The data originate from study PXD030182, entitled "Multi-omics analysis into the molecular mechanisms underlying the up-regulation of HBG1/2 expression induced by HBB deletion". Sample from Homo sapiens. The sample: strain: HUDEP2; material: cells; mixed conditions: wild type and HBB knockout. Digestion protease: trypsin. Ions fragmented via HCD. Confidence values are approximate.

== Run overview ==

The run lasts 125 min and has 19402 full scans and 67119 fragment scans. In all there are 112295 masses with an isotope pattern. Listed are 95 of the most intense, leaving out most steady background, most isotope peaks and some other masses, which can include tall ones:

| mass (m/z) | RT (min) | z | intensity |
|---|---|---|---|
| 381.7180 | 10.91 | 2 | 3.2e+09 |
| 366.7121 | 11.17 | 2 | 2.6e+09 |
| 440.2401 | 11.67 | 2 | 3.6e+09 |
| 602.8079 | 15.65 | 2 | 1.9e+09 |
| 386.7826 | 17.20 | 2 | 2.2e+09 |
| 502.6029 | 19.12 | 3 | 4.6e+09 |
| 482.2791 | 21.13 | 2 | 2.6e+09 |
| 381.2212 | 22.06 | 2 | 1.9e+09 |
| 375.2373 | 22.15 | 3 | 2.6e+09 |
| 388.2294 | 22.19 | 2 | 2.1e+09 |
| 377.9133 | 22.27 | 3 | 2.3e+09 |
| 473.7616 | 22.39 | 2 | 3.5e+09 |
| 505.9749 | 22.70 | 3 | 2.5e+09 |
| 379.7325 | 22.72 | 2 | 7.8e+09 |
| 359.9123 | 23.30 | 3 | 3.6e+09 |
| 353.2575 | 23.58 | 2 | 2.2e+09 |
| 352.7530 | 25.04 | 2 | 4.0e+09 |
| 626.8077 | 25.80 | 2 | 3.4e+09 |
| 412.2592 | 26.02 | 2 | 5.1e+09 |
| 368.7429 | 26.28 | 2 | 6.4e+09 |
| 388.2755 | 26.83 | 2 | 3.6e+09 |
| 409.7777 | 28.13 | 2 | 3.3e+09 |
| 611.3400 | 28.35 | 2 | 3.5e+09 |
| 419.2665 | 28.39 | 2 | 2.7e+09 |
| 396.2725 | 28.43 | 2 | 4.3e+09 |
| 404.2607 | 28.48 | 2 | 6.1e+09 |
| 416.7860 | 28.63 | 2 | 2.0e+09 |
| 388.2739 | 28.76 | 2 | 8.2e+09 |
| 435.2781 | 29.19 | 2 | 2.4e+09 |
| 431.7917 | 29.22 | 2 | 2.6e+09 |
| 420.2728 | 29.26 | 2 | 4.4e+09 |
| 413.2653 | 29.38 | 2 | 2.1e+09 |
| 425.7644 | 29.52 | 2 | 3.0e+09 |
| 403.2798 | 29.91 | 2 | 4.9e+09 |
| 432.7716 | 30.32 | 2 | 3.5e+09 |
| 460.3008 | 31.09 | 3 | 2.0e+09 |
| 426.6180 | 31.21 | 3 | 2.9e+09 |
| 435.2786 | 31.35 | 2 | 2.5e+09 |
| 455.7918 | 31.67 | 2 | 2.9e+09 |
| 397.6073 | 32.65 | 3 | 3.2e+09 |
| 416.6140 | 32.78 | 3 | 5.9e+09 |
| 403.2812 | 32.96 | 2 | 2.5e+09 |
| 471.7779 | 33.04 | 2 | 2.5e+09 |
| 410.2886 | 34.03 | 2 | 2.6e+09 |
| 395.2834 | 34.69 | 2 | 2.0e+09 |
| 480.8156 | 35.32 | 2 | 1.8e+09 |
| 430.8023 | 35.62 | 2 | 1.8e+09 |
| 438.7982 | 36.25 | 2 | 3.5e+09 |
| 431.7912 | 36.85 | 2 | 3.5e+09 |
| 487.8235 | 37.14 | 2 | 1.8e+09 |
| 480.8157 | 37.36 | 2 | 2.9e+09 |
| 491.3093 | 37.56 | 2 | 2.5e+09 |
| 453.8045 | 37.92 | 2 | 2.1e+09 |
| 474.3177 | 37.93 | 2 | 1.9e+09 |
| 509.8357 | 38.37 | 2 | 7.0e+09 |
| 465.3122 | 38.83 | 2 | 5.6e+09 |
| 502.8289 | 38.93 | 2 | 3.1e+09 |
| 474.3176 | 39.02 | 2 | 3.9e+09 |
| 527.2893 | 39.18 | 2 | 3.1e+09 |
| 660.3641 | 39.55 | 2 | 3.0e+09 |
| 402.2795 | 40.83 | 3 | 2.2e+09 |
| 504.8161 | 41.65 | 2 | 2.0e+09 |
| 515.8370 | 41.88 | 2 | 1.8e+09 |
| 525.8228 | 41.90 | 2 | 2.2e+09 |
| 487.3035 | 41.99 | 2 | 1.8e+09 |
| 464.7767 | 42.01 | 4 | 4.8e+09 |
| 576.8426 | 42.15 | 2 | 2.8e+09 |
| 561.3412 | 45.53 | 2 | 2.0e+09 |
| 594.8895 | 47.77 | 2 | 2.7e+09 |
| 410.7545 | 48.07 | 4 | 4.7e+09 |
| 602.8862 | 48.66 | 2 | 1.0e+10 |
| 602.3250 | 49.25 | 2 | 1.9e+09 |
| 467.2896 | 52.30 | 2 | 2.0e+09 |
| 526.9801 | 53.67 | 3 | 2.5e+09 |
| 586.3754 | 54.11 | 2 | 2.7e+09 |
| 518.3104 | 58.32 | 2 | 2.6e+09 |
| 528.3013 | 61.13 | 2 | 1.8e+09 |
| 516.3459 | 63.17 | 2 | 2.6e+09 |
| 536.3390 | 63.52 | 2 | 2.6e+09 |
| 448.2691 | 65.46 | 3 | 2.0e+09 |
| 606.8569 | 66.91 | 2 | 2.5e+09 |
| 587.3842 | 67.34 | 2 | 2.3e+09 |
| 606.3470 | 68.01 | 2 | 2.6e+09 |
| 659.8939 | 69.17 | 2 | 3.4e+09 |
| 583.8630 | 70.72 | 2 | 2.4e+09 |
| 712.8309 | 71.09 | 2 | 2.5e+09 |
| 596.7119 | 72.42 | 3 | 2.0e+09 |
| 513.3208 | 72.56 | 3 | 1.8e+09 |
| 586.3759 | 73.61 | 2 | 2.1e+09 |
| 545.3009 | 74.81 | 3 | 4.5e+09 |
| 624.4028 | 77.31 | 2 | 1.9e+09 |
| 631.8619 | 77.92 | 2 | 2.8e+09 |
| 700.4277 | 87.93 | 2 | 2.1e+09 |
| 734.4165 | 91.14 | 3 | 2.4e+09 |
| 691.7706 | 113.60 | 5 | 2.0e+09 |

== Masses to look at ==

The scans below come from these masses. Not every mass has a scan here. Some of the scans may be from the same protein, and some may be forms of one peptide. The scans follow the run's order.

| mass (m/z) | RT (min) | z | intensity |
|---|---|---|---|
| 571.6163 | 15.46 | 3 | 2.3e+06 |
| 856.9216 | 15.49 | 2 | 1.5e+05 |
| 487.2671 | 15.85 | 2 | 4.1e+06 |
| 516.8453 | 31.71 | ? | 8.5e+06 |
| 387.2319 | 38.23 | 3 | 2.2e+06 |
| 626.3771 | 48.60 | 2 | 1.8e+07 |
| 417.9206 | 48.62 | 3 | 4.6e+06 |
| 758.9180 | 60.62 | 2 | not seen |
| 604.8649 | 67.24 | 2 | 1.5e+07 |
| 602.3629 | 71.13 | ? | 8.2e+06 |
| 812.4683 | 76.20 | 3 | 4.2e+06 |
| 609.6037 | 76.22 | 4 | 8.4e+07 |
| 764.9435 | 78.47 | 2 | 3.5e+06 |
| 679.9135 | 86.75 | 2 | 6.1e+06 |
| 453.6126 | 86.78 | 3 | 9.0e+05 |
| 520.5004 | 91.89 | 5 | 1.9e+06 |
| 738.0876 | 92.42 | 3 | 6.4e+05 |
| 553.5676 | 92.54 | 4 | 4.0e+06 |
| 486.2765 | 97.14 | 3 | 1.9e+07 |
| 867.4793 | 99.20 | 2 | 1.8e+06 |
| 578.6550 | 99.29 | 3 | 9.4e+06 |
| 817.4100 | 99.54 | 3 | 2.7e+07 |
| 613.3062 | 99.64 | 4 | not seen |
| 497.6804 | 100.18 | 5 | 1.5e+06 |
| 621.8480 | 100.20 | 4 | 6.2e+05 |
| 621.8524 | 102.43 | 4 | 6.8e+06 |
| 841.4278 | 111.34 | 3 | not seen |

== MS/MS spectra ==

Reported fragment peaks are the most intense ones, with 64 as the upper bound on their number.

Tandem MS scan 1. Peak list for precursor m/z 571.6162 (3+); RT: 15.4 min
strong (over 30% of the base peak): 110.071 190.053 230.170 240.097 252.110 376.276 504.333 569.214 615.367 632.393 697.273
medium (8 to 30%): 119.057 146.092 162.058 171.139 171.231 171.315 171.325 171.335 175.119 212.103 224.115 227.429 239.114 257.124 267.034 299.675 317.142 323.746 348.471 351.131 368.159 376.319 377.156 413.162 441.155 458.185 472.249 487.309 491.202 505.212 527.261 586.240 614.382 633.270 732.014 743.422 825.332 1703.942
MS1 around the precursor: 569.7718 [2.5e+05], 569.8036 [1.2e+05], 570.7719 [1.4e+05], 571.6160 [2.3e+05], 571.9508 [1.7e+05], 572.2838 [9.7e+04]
Top candidate: [Acetyl]-M[Oxidation]NHQQQQQQQK[TMT6plex], confident, 99%
Protein: Ubiquitin carboxyl-terminal hydrolase 7 (USP7, Q93009)
Ion assignments:
110.071,immonium H
162.058,a1
190.053,b1
224.115,internal NH-CO
230.170,cleaved tag
240.097,b2-CH4SO
252.110,internal NH
257.124,internal QQ
376.276,y1
377.156,b3-CH4SO
441.155,b3
487.309,y2-NH3
504.333,y2
505.212,b4-CH4SO
569.214,b4
614.382,y3-H2O
615.367,y3-NH3
632.393,y3
633.270,b5-CH4SO
697.273,b5
743.422,y4-NH3
825.332,b6

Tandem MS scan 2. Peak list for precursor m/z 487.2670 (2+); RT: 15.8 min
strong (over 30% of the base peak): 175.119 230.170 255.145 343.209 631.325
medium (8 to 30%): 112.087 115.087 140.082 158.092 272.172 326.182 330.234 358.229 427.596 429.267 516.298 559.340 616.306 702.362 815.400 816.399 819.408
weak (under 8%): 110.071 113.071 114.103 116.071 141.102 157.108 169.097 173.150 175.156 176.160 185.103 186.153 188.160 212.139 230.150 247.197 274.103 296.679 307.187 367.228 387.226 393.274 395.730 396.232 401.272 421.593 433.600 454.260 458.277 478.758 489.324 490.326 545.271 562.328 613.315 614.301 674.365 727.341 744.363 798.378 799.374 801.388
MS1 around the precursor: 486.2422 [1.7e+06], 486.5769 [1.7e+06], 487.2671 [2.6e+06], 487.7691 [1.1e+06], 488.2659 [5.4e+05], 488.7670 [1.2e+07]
Top candidate: [TMT6plex]-QASDAPR, confident, 99%
Protein: Guanidino acid hydrolase, mitochondrial (AGMAT, Q9BSE5)
Ion assignments:
112.087,immonium R-NH3
141.102,internal AP-CO
157.108,y1-H2O
158.092,y1-NH3
169.097,internal AP
175.119,y1
230.170,cleaved tag
255.145,y2-NH3
272.172,y2
274.103,internal ASD
326.182,y3-NH3
330.234,a1
343.209,y3
358.229,b1
401.272,a2
429.267,b2
478.758,parent-NH3^2
516.298,b3
545.271,y5
613.315,b4-H2O
614.301,b4-NH3
616.306,y6
631.325,b4
674.365,a5
702.362,b5

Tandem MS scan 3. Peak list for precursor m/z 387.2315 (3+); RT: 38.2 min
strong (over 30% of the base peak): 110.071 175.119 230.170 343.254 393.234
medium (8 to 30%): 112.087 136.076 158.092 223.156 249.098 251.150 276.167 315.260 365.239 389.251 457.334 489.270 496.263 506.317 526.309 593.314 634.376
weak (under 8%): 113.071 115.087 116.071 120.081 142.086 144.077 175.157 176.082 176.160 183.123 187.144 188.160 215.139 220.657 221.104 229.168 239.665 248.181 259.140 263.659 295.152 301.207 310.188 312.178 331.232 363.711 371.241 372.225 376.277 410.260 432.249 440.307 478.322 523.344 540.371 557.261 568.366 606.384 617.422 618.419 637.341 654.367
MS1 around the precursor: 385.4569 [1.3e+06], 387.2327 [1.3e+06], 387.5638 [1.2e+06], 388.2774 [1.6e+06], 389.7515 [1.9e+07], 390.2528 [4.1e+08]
Top candidate: [TMT6plex]-YIQHLTR, confident, 98%
Protein: Eukaryotic translation initiation factor 2-alpha kinase 1 (EIF2AK1, Q9BQI3)
Ion assignments:
110.071,immonium H
112.087,immonium R-NH3
136.076,immonium Y
158.092,y1-NH3
175.119,y1
187.144,internal LT-CO
215.139,internal LT
223.156,internal HL-CO
230.170,cleaved tag
251.150,internal HL
259.140,y2-NH3
263.659,y4^2
276.167,y2
365.239,a1
371.241,y3-H2O
372.225,y3-NH3
389.251,y3
393.234,b1
478.322,a2
506.317,b2
526.309,y4
606.384,a3
634.376,b3
637.341,y5-NH3
654.367,y5

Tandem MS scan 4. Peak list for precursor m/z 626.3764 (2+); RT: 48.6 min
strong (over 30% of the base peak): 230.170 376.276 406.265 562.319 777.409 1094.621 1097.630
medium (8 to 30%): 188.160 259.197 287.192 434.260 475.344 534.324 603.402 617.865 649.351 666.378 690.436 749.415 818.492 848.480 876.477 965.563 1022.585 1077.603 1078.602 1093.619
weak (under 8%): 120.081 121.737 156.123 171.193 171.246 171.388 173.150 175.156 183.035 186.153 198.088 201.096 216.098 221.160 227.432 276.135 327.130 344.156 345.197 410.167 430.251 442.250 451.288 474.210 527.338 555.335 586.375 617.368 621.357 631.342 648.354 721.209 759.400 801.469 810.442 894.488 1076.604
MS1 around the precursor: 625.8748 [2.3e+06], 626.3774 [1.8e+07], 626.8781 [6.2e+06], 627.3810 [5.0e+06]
Top candidate: [TMT6plex]-GFQSQVK[TMT6plex], confident, 99%
Protein: Ribosomal RNA-processing protein 8 (RRP8, O43159)
Ion assignments:
120.081,immonium F
198.088,internal QS-H2O
216.098,internal QS
230.170,cleaved tag
259.197,a1
276.135,internal FQ
287.192,b1
344.156,internal QSQ
376.276,y1
406.265,a2
434.260,b2
475.344,y2
534.324,a3
562.319,b3
586.375,y3-NH3
603.402,y3
617.368,parent-H2O^2
617.865,parent-NH3^2
621.357,a4
631.342,b4-H2O
649.351,b4
690.436,y4
749.415,a5
759.400,b5-H2O
777.409,b5
801.469,y5-NH3
818.492,y5
848.480,a6
876.477,b6
965.563,y6

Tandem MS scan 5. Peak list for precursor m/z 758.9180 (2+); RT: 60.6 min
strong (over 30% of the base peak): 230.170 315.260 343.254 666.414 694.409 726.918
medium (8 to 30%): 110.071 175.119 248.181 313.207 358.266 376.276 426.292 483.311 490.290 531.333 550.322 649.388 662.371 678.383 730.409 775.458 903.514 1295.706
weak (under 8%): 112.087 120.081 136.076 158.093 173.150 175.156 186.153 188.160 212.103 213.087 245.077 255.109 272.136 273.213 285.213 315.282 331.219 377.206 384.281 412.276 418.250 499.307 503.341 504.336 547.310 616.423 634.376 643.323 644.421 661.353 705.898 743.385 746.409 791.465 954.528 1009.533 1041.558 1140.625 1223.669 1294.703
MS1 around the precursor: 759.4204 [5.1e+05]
Top candidate: [+229.1629]-M[+15.9949]VSYIQC[+71.0371]K[+229.1629], probable, 90%
Protein: Ubiquitin carboxyl-terminal hydrolase 7 (USP7, Q93009)
Ion assignments:
136.076,immonium Y
230.170,cleaved tag
358.266,y1-H2O
376.276,y1
377.206,b1
412.276,b2-CH4SO
499.307,b3-CH4SO
550.322,y2
661.353,y3-NH3
662.371,b4-CH4SO
678.383,y3
726.918,parent-CH4SO^2
775.458,b5-CH4SO
791.465,y4
903.514,b6-CH4SO
954.528,y5
1041.558,y6
1140.625,y7

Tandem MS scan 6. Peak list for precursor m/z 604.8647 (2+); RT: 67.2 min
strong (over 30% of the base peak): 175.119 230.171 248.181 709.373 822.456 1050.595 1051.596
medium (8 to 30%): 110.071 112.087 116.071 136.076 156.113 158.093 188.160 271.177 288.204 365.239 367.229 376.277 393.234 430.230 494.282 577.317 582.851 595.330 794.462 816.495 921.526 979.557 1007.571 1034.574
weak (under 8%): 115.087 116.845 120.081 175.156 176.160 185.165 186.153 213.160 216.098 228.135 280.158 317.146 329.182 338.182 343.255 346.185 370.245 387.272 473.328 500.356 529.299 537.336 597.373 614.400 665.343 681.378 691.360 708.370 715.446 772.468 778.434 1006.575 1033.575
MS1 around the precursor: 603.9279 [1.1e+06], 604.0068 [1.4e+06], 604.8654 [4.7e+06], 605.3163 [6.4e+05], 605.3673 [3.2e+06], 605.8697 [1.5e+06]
Top candidate: [TMT6plex]-YTTNLVIR, confident, 99%
Protein: Eukaryotic translation initiation factor 2-alpha kinase 1 (EIF2AK1, Q9BQI3)
Ion assignments:
112.087,immonium R-NH3
136.076,immonium Y
158.093,y1-NH3
175.119,y1
185.165,internal LV-CO
213.160,internal LV
216.098,internal TN
228.135,internal NL
230.171,cleaved tag
271.177,y2-NH3
288.204,y2
317.146,internal TTN
329.182,internal TNL
365.239,a1
370.245,y3-NH3
387.272,y3
393.234,b1
430.230,internal TTNL
494.282,b2
500.356,y4
577.317,b3-H2O
595.330,b3
597.373,y5-NH3
614.400,y5
681.378,a4
691.360,b4-H2O
709.373,b4
715.446,y6
794.462,a5
816.495,y7
822.456,b5
921.526,b6

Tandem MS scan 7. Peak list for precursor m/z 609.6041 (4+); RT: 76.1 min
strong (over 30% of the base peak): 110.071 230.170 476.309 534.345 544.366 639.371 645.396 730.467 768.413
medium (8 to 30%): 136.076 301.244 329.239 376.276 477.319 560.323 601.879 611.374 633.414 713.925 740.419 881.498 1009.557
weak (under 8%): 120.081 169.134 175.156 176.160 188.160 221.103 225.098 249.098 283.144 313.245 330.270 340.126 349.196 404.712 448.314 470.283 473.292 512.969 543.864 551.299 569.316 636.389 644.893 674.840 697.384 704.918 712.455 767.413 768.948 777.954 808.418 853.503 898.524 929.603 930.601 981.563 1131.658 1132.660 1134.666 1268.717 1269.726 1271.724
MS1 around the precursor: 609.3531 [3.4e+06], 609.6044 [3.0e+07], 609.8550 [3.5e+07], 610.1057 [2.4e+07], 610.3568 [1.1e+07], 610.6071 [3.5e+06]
Top candidate: [TMT6plex]-VFYELQHSDK[TMT6plex]PVGTK[TMT6plex], confident, 99%
Protein: Ubiquitin carboxyl-terminal hydrolase 7 (USP7, Q93009)
Ion assignments:
110.071,immonium H
120.081,immonium F
136.076,immonium Y
225.098,internal HS
230.170,cleaved tag
301.244,a1
329.239,b1
340.126,internal HSD
376.276,y1
448.314,a2
473.292,internal DK[TMT6plex]
476.309,b2
477.319,y2
534.345,y3
544.366,y6^2
560.323,internal SDK[TMT6plex]
569.316,b10^3
601.879,y7^2
611.374,a3
633.414,y4
636.389,y8-H2O^2
639.371,b3
645.396,y8^2
674.840,b9^2
697.384,internal HSDK[TMT6plex]
704.918,y9-H2O^2
712.455,y5-H2O
713.925,y9^2
730.467,y5
740.419,a4
768.413,b4
768.948,y10-H2O^2
777.954,y10^2
853.503,a5
881.498,b5
981.563,a6
1009.557,b6

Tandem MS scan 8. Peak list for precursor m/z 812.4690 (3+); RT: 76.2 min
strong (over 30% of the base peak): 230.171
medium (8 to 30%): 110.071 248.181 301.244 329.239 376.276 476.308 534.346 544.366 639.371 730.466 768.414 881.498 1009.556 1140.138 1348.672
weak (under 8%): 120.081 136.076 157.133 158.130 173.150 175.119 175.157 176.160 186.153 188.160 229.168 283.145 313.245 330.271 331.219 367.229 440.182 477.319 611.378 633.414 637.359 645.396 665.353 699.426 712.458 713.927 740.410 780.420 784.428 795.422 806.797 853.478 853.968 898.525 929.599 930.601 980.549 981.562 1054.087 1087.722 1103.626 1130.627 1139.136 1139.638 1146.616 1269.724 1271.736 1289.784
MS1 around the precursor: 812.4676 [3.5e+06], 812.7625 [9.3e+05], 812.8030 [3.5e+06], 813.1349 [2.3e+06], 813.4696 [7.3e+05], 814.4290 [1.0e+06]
The same neutral mass as scan 7, in a different charge state and at about the same time. The peaks in common include scan 7's y1, y2, y3, y4, y5, y6^2, y8^2 and y9^2.
Top candidate: [TMT6plex]-VFYELQHSDK[TMT6plex]PVGTK[TMT6plex], confident, 99%
Protein: Ubiquitin carboxyl-terminal hydrolase 7 (USP7, Q93009)
Ion assignments:
110.071,immonium H
120.081,immonium F
136.076,immonium Y
230.171,cleaved tag
301.244,a1
329.239,b1
376.276,y1
440.182,internal FYE
476.308,b2
477.319,y2
534.346,y3
544.366,y6^2
611.378,a3
633.414,y4
639.371,b3
645.396,y8^2
712.458,y5-H2O
713.927,y9^2
730.466,y5
768.414,b4
806.797,parent-NH3^3
853.478,b10^2
881.498,b5
980.549,y13^2
981.562,a6
1009.556,b6
1054.087,y14^2
1087.722,y6
1146.616,b7
1289.784,y8
1348.672,b9

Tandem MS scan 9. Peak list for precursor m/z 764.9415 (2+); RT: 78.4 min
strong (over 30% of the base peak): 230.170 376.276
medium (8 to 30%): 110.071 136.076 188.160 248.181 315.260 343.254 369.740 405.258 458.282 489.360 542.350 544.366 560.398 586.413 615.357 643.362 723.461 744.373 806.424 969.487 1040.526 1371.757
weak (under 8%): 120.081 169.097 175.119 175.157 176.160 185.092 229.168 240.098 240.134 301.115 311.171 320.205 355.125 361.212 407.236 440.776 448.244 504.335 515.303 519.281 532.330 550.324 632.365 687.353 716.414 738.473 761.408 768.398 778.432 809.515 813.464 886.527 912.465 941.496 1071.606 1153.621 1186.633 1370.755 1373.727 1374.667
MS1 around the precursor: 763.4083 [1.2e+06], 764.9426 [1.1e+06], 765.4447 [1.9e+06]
Top candidate: [TMT6plex]-LDGQYYAIK[TMT6plex], confident, 99%
Protein: Eukaryotic translation initiation factor 2-alpha kinase 1 (EIF2AK1, Q9BQI3)
Ion assignments:
136.076,immonium Y
230.170,cleaved tag
301.115,internal DGQ
315.260,a1
343.254,b1
376.276,y1
458.282,b2
489.360,y2
515.303,b3
560.398,y3
643.362,b4
723.461,y4
778.432,a5
806.424,b5
886.527,y5
941.496,a6
969.487,b6
1040.526,b7
1071.606,y7
1153.621,b8
1186.633,y8

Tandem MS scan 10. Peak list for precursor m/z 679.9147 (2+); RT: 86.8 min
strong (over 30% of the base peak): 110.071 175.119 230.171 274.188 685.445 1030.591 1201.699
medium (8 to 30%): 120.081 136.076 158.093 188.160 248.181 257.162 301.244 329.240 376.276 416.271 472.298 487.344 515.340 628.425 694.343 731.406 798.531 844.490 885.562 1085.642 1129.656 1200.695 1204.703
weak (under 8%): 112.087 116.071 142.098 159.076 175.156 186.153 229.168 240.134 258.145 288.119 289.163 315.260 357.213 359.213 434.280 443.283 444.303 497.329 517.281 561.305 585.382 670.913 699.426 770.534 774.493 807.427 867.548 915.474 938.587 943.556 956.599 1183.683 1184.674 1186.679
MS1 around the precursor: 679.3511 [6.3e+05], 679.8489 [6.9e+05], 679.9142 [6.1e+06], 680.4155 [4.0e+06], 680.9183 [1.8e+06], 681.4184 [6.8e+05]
Top candidate: [TMT6plex]-VSVIGLSAEVR, confident, 99%
Protein: General transcription factor IIH subunit 2-like protein (GTF2H2C, Q6P1K8) (or a close relative)
Ion assignments:
112.087,immonium R-NH3
158.093,y1-NH3
159.076,internal SA
175.119,y1
230.171,cleaved tag
240.134,internal GLS-H2O
257.162,y2-NH3
258.145,internal GLS
274.188,y2
288.119,internal SAE
301.244,a1
329.240,b1
357.213,internal SVIG
416.271,b2
487.344,a3
497.329,b3-H2O
515.340,b3
561.305,y5
628.425,b4
670.913,parent-H2O^2
685.445,b5
731.406,y7
770.534,a6
798.531,b6
844.490,y8
867.548,b7-H2O
885.562,b7
938.587,b8-H2O
943.556,y9
956.599,b8
1030.591,y10
1085.642,b9

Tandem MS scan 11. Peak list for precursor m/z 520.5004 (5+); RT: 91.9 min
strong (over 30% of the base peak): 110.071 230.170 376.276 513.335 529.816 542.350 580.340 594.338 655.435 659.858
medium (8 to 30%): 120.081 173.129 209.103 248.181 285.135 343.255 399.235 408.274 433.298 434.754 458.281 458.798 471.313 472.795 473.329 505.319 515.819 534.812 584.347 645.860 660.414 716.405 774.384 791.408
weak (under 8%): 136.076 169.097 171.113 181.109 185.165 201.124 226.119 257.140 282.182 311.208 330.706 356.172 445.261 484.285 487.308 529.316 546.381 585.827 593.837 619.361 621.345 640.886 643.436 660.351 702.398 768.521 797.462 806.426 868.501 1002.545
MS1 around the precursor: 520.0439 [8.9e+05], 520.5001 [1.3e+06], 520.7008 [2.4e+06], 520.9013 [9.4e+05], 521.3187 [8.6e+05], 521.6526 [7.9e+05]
Top candidate: [TMT6plex]-IDK[TMT6plex]ENEMLVTVAHFHK[TMT6plex], confident, 99%
Protein: Ubiquitin carboxyl-terminal hydrolase 7 (USP7, Q93009)
Ion assignments:
110.071,immonium H
120.081,immonium F
171.113,internal VA
173.129,internal VT-CO
181.109,internal AH-CO
201.124,internal VT
209.103,internal AH
230.170,cleaved tag
257.140,internal HF-CO
285.135,internal HF
330.706,y3^2
343.255,b1
356.172,internal AHF
376.276,y1
399.235,y4^2
408.274,b3^2
434.754,y5^2
458.281,b2
472.795,b4^2
484.285,y6^2
487.308,internal K[TMT6plex]E
513.335,y2
529.816,b5^2
534.812,y7^2
584.347,y8^2
585.827,b6-NH3^2
594.338,b6^2
640.886,y9^2
659.858,b7^2
716.405,b8^2
797.462,y4
868.501,y5

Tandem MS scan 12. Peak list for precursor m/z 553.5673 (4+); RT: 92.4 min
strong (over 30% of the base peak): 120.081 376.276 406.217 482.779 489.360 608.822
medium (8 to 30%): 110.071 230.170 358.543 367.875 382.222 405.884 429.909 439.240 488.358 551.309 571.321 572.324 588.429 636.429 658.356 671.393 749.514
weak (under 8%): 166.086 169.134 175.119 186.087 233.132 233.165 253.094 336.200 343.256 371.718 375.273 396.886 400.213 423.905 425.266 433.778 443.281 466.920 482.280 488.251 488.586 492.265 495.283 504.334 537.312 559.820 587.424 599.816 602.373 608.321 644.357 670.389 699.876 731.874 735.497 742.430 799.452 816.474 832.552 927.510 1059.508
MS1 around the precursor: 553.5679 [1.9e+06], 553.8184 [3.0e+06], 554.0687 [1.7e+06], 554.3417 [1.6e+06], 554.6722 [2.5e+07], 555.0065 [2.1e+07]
Top candidate: [TMT6plex]-FDK[TMT6plex]DHDVM[Oxidation]LFLK[TMT6plex], confident, 99%
Protein: Ubiquitin carboxyl-terminal hydrolase 7 (USP7, Q93009)
Ion assignments:
110.071,immonium H
120.081,immonium F
230.170,cleaved tag
253.094,internal DH
367.875,b5^3
376.276,y1
406.217,b6^3
425.266,b3^2
439.240,b7^3
482.779,b4^2
488.251,b8^3
488.586,b8^3 13C
489.360,y2
492.265,b2
551.309,b5^2
599.816,b6-H2O^2
608.822,b6^2
636.429,y3
658.356,b7^2
731.874,b8^2
749.514,y4
832.552,y5-CH4SO

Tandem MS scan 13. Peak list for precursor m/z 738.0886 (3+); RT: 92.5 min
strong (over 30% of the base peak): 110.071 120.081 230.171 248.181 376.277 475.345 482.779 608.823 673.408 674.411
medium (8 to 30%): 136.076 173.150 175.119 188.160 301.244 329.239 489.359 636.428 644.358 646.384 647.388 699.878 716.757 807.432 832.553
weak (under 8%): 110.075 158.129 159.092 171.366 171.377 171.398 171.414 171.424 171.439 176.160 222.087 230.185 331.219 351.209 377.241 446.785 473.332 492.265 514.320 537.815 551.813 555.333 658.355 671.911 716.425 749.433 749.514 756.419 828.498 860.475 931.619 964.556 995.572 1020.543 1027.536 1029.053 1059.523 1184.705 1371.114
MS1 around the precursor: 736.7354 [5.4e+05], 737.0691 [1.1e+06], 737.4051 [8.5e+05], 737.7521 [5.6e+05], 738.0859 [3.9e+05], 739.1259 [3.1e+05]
Top candidate: [TMT6plex]-FDK[TMT6plex]DHDVM[Oxidation]LFLK[TMT6plex] picked at isotope +1, confident, 99%
Protein: Ubiquitin carboxyl-terminal hydrolase 7 (USP7, Q93009)
Ion assignments:
110.071,immonium H
120.081,immonium F
230.171,cleaved tag
376.277,y1
377.241,b1
482.779,b4^2
489.359,y2
492.265,b2
608.823,b6^2
636.428,y3
658.355,b7^2
716.425,parent-CH4SO^3
716.757,parent-CH4SO^3 13C
749.514,y4
832.553,y5-CH4SO
931.619,y6-CH4SO
964.556,b4

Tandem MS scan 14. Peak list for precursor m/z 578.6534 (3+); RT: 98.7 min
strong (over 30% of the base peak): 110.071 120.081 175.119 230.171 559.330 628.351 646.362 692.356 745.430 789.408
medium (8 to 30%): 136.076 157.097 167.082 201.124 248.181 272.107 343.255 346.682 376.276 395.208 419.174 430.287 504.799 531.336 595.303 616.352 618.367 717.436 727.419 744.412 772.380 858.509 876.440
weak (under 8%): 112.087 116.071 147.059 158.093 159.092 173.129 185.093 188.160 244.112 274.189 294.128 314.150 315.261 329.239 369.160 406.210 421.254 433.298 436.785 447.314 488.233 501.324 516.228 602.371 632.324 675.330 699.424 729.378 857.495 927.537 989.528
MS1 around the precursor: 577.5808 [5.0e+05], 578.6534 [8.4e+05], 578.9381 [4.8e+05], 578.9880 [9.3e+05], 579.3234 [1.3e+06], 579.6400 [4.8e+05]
Top candidate: [+229.1629]-LSESVLSPPC[+71.0371]FVR, probable, 90%
Protein: Ubiquitin carboxyl-terminal hydrolase 7 (USP7, Q93009)
Ion assignments:
112.087,immonium R-NH3
120.081,immonium F
157.097,internal SP-CO
158.093,y1-NH3
167.082,internal SP-H2O
173.129,internal LS-CO
175.119,y1
185.093,internal SP
201.124,internal LS
230.171,cleaved tag
244.112,internal PC[+71.0371]-CO
272.107,internal PC[+71.0371]
274.189,y2
315.261,a1
343.255,b1
346.682,y5^2
369.160,internal PPC[+71.0371]
395.208,y6^2
419.174,internal PC[+71.0371]F
421.254,y3
430.287,b2
516.228,internal PPC[+71.0371]F
531.336,a3
559.330,b3
595.303,y4
618.367,a4
628.351,b4-H2O
646.362,b4
675.330,y5-NH3
692.356,y5
717.436,a5
727.419,b5-H2O
745.430,b5
772.380,y6-NH3
789.408,y6
858.509,b6
876.440,y7
927.537,b7-H2O
989.528,y8

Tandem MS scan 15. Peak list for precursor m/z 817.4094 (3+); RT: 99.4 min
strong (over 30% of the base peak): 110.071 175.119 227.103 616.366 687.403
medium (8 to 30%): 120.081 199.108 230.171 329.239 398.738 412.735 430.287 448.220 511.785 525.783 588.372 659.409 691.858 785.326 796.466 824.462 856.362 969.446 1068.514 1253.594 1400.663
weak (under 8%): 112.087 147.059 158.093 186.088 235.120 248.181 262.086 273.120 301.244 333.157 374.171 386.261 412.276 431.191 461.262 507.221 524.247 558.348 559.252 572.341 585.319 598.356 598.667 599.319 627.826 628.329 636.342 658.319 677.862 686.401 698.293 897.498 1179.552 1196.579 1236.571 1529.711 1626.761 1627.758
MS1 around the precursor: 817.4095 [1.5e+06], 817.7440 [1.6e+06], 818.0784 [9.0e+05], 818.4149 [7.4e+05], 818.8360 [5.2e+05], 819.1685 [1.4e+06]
Top candidate: [+229.1629]-VTWAHPEFGQVLASC[+71.0371]SFDR, probable, 90%
Protein: Nucleoporin SEH1 (SEH1L, Q96EE3)
Ion assignments:
110.071,immonium H
112.087,immonium R-NH3
120.081,immonium F
158.093,y1-NH3
175.119,y1
186.088,internal GQ
199.108,internal PE-CO
227.103,internal PE
230.171,cleaved tag
235.120,internal HP
262.086,internal SC[+71.0371]
273.120,y2-NH3
301.244,a1
329.239,b1
333.157,internal FGQ
374.171,internal PEF
412.276,b2-H2O
412.735,b5^2
430.287,b2
431.191,internal PEFG
461.262,b6^2
507.221,y4-NH3
524.247,y4
525.783,b7^2
559.252,internal PEFGQ
588.372,a3
598.356,b3-H2O
599.319,b8^2
616.366,b3
627.826,b9^2
628.329,b9^2 13C
658.319,internal PEFGQV
659.409,a4
687.403,b4
691.858,b10^2
698.293,y5
785.326,y6
796.466,a5
824.462,b5
856.362,y7
969.446,y8
1068.514,y9
1179.552,y10-NH3
1196.579,y10
1236.571,y11-NH3
1253.594,y11
1400.663,y12
1529.711,y13
1626.761,y14
1627.758,y14 13C

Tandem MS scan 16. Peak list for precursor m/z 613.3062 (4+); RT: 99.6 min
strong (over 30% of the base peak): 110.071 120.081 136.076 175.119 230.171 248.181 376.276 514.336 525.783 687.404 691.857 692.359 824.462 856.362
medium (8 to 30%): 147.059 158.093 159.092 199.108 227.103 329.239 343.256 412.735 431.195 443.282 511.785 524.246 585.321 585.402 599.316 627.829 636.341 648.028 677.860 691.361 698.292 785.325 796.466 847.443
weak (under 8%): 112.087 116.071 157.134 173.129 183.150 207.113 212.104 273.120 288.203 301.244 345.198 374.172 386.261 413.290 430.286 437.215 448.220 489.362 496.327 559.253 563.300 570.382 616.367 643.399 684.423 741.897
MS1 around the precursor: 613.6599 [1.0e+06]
Same neutral mass as scan 15, at another charge and at about the same time. Shared peaks include that scan's b8^2, b9^2, b10^2, y1, y4, y5, y6 and y7.
Top candidate: [+229.1629]-VTWAHPEFGQVLASC[+71.0371]SFDR, probable, 90%
Protein: Nucleoporin SEH1 (SEH1L, Q96EE3)
Ion assignments:
110.071,immonium H
112.087,immonium R-NH3
120.081,immonium F
158.093,y1-NH3
159.092,immonium W
175.119,y1
199.108,internal PE-CO
227.103,internal PE
230.171,cleaved tag
273.120,y2-NH3
301.244,a1
329.239,b1
374.172,internal PEF
412.735,b5^2
430.286,b2
431.195,internal PEFG
437.215,y3
524.246,y4
525.783,b7^2
559.253,internal PEFGQ
599.316,b8^2
616.367,b3
627.829,b9^2
687.404,b4
691.857,b10^2
692.359,b10^2 13C
698.292,y5
785.325,y6
796.466,a5
824.462,b5
856.362,y7

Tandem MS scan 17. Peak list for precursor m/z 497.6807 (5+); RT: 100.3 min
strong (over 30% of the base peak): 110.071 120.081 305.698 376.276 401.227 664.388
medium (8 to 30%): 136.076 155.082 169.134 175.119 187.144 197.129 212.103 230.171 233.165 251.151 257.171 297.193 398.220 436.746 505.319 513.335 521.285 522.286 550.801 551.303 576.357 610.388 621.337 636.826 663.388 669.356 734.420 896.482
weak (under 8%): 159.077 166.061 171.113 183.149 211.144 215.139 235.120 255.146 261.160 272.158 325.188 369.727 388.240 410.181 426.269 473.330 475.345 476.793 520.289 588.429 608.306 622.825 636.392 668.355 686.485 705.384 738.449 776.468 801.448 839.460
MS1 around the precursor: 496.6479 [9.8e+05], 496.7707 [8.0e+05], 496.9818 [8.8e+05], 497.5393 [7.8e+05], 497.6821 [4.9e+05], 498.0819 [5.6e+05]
Top candidate: [TMT6plex]-GTYIHALDN[Deamidated]GLFTLGAPHK[TMT6plex], probable, 95%
Protein: Protein FRG1 (FRG1, Q14331)
Ion assignments:
110.071,immonium H
120.081,immonium F
136.076,immonium Y
171.113,internal GL
187.144,internal TL-CO
197.129,internal TL-H2O
215.139,internal TL
230.171,cleaved tag
233.165,internal LF-CO
235.120,internal PH
251.151,internal IH
257.171,y2^2
261.160,internal LF
272.158,internal TLG
305.698,y3^2
369.727,y5^2
376.276,y1
388.240,b2
401.227,b5^2
426.269,y6^2
436.746,b6^2
476.793,y7^2
513.335,y2
550.801,b8^2
551.303,b3
610.388,y3
636.392,a4
636.826,b10^2
664.388,b4
738.449,y5
801.448,b5

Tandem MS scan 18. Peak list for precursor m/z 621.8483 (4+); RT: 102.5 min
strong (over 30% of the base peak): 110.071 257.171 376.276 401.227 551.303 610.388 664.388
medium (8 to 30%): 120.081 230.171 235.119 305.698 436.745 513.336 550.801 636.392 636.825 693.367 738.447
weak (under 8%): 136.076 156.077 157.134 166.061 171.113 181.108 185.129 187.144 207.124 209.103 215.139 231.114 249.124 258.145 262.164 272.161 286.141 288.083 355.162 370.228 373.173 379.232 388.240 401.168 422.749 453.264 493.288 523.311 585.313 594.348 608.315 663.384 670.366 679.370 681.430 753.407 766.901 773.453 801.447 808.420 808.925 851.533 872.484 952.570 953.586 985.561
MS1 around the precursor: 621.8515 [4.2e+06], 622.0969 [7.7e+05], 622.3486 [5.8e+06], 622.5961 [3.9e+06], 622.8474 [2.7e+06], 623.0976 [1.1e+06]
The same neutral mass as scan 17, in a different charge state, but 2 min later. Shared peaks include that scan's b8^2, b10^2, y1, y2, y2^2, y3, y3^2 and y5.
Top candidate: [TMT6plex]-GTYIHALDN[Deamidated]GLFTLGAPHK[TMT6plex], confident, 99%
Protein: Protein FRG1 (FRG1, Q14331)
Ion assignments:
110.071,immonium H
120.081,immonium F
136.076,immonium Y
157.134,internal AL-CO
171.113,internal GL
181.108,internal HA-CO
185.129,internal AL
187.144,internal TL-CO
207.124,internal PH-CO
209.103,internal HA
215.139,internal TL
230.171,cleaved tag
231.114,internal FT-H2O
235.119,internal PH
249.124,internal FT
257.171,y2^2
272.161,internal TLG
286.141,internal N[Deamidated]GL
288.083,internal DN[Deamidated]G
305.698,y3^2
370.228,b2-H2O
376.276,y1
388.240,b2
401.168,internal LDN[Deamidated]G
401.227,b5^2
436.745,b6^2
493.288,b7^2
513.336,y2
523.311,a3
550.801,b8^2
551.303,b3
608.315,b9^2
610.388,y3
636.392,a4
636.825,b10^2
664.388,b4
681.430,y4
693.367,b11^2
738.447,y5
766.901,b12^2
773.453,a5
801.447,b5
808.420,b13-H2O^2
808.925,b13-H2O^2 13C
851.533,y6
872.484,b6
985.561,b7

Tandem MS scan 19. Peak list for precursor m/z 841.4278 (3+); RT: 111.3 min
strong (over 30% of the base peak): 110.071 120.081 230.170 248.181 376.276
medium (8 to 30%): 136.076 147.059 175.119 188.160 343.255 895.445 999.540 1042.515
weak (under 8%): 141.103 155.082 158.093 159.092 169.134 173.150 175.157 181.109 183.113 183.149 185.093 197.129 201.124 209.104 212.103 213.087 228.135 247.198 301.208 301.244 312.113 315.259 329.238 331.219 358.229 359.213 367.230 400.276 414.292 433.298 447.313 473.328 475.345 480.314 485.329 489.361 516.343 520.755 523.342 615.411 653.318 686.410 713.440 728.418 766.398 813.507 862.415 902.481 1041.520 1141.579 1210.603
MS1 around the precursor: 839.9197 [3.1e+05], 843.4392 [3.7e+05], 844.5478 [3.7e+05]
Top candidate: [+229.1629]-MEYLEFVC[+71.0371]HAPSEYFK[+229.1629], probable, 90%
Protein: GATA zinc finger domain-containing protein 1 (GATAD1, Q8WUU5)
Ion assignments:
110.071,immonium H
120.081,immonium F
136.076,immonium Y
181.109,internal HA-CO
185.093,internal PS
209.104,internal HA
230.170,cleaved tag
312.113,internal C[+71.0371]H
376.276,y1
523.342,y2
653.318,b3
686.410,y3
766.398,b4
895.445,b5
902.481,y5
999.540,y6
1042.515,b6
1141.579,b7

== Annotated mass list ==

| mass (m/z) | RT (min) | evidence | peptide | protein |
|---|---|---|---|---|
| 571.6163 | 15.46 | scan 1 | [Acetyl]-M[Oxidation]NHQQQQQQQK[TMT6plex] | USP7 |
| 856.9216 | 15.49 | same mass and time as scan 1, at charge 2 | [Acetyl]-M[Oxidation]NHQQQQQQQK[TMT6plex] | USP7 |
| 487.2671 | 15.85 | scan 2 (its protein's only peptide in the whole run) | [TMT6plex]-QASDAPR | AGMAT (rests on one peptide) |
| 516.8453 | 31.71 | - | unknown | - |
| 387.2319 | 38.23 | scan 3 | [TMT6plex]-YIQHLTR | EIF2AK1 |
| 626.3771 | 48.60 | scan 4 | [TMT6plex]-GFQSQVK[TMT6plex] | RRP8 |
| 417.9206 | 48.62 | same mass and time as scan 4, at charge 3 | [TMT6plex]-GFQSQVK[TMT6plex] | RRP8 |
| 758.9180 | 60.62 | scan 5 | [+229.1629]-M[+15.9949]VSYIQC[+71.0371]K[+229.1629] | USP7 |
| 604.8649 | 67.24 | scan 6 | [TMT6plex]-YTTNLVIR | EIF2AK1 |
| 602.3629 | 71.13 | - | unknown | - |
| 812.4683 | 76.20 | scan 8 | [TMT6plex]-VFYELQHSDK[TMT6plex]PVGTK[TMT6plex] | USP7 |
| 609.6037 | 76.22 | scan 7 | [TMT6plex]-VFYELQHSDK[TMT6plex]PVGTK[TMT6plex] | USP7 |
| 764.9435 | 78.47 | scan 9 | [TMT6plex]-LDGQYYAIK[TMT6plex] | EIF2AK1 |
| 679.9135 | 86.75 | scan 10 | [TMT6plex]-VSVIGLSAEVR | GTF2H2C (or a close relative) |
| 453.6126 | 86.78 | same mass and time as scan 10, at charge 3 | [TMT6plex]-VSVIGLSAEVR | GTF2H2C (or a close relative) |
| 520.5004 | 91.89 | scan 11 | [TMT6plex]-IDK[TMT6plex]ENEMLVTVAHFHK[TMT6plex] | USP7 |
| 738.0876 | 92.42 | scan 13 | [TMT6plex]-FDK[TMT6plex]DHDVM[Oxidation]LFLK[TMT6plex] picked at isotope +1 | USP7 |
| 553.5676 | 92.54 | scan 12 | [TMT6plex]-FDK[TMT6plex]DHDVM[Oxidation]LFLK[TMT6plex] | USP7 |
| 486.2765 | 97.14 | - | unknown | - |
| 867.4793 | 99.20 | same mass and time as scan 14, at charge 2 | [+229.1629]-LSESVLSPPC[+71.0371]FVR | USP7 |
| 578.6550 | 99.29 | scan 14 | [+229.1629]-LSESVLSPPC[+71.0371]FVR | USP7 |
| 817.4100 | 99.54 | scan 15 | [+229.1629]-VTWAHPEFGQVLASC[+71.0371]SFDR | SEH1L |
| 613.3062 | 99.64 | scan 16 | [+229.1629]-VTWAHPEFGQVLASC[+71.0371]SFDR | SEH1L |
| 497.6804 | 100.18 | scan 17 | [TMT6plex]-GTYIHALDN[Deamidated]GLFTLGAPHK[TMT6plex] | FRG1 |
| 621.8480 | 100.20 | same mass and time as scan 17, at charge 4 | [TMT6plex]-GTYIHALDN[Deamidated]GLFTLGAPHK[TMT6plex] | FRG1 |
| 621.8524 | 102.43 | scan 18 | [TMT6plex]-GTYIHALDN[Deamidated]GLFTLGAPHK[TMT6plex] | FRG1 |
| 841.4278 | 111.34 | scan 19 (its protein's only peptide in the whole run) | [+229.1629]-MEYLEFVC[+71.0371]HAPSEYFK[+229.1629] | GATAD1 (rests on one peptide) |

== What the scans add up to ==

- Scans 1, 5, 7, 8, 11, 12, 13 and 14: 6 peptides of Ubiquitin carboxyl-terminal hydrolase 7 (USP7, Q93009). These scans cover residues 1-11, 81-93, 263-277, 328-335, 679-690 and 982-997 of its 1102 residues.
- Scans 3, 6 and 9: 3 peptides of Eukaryotic translation initiation factor 2-alpha kinase 1 (EIF2AK1, Q9BQI3). These scans cover residues 188-196, 307-314 and 559-565 of its 630 residues.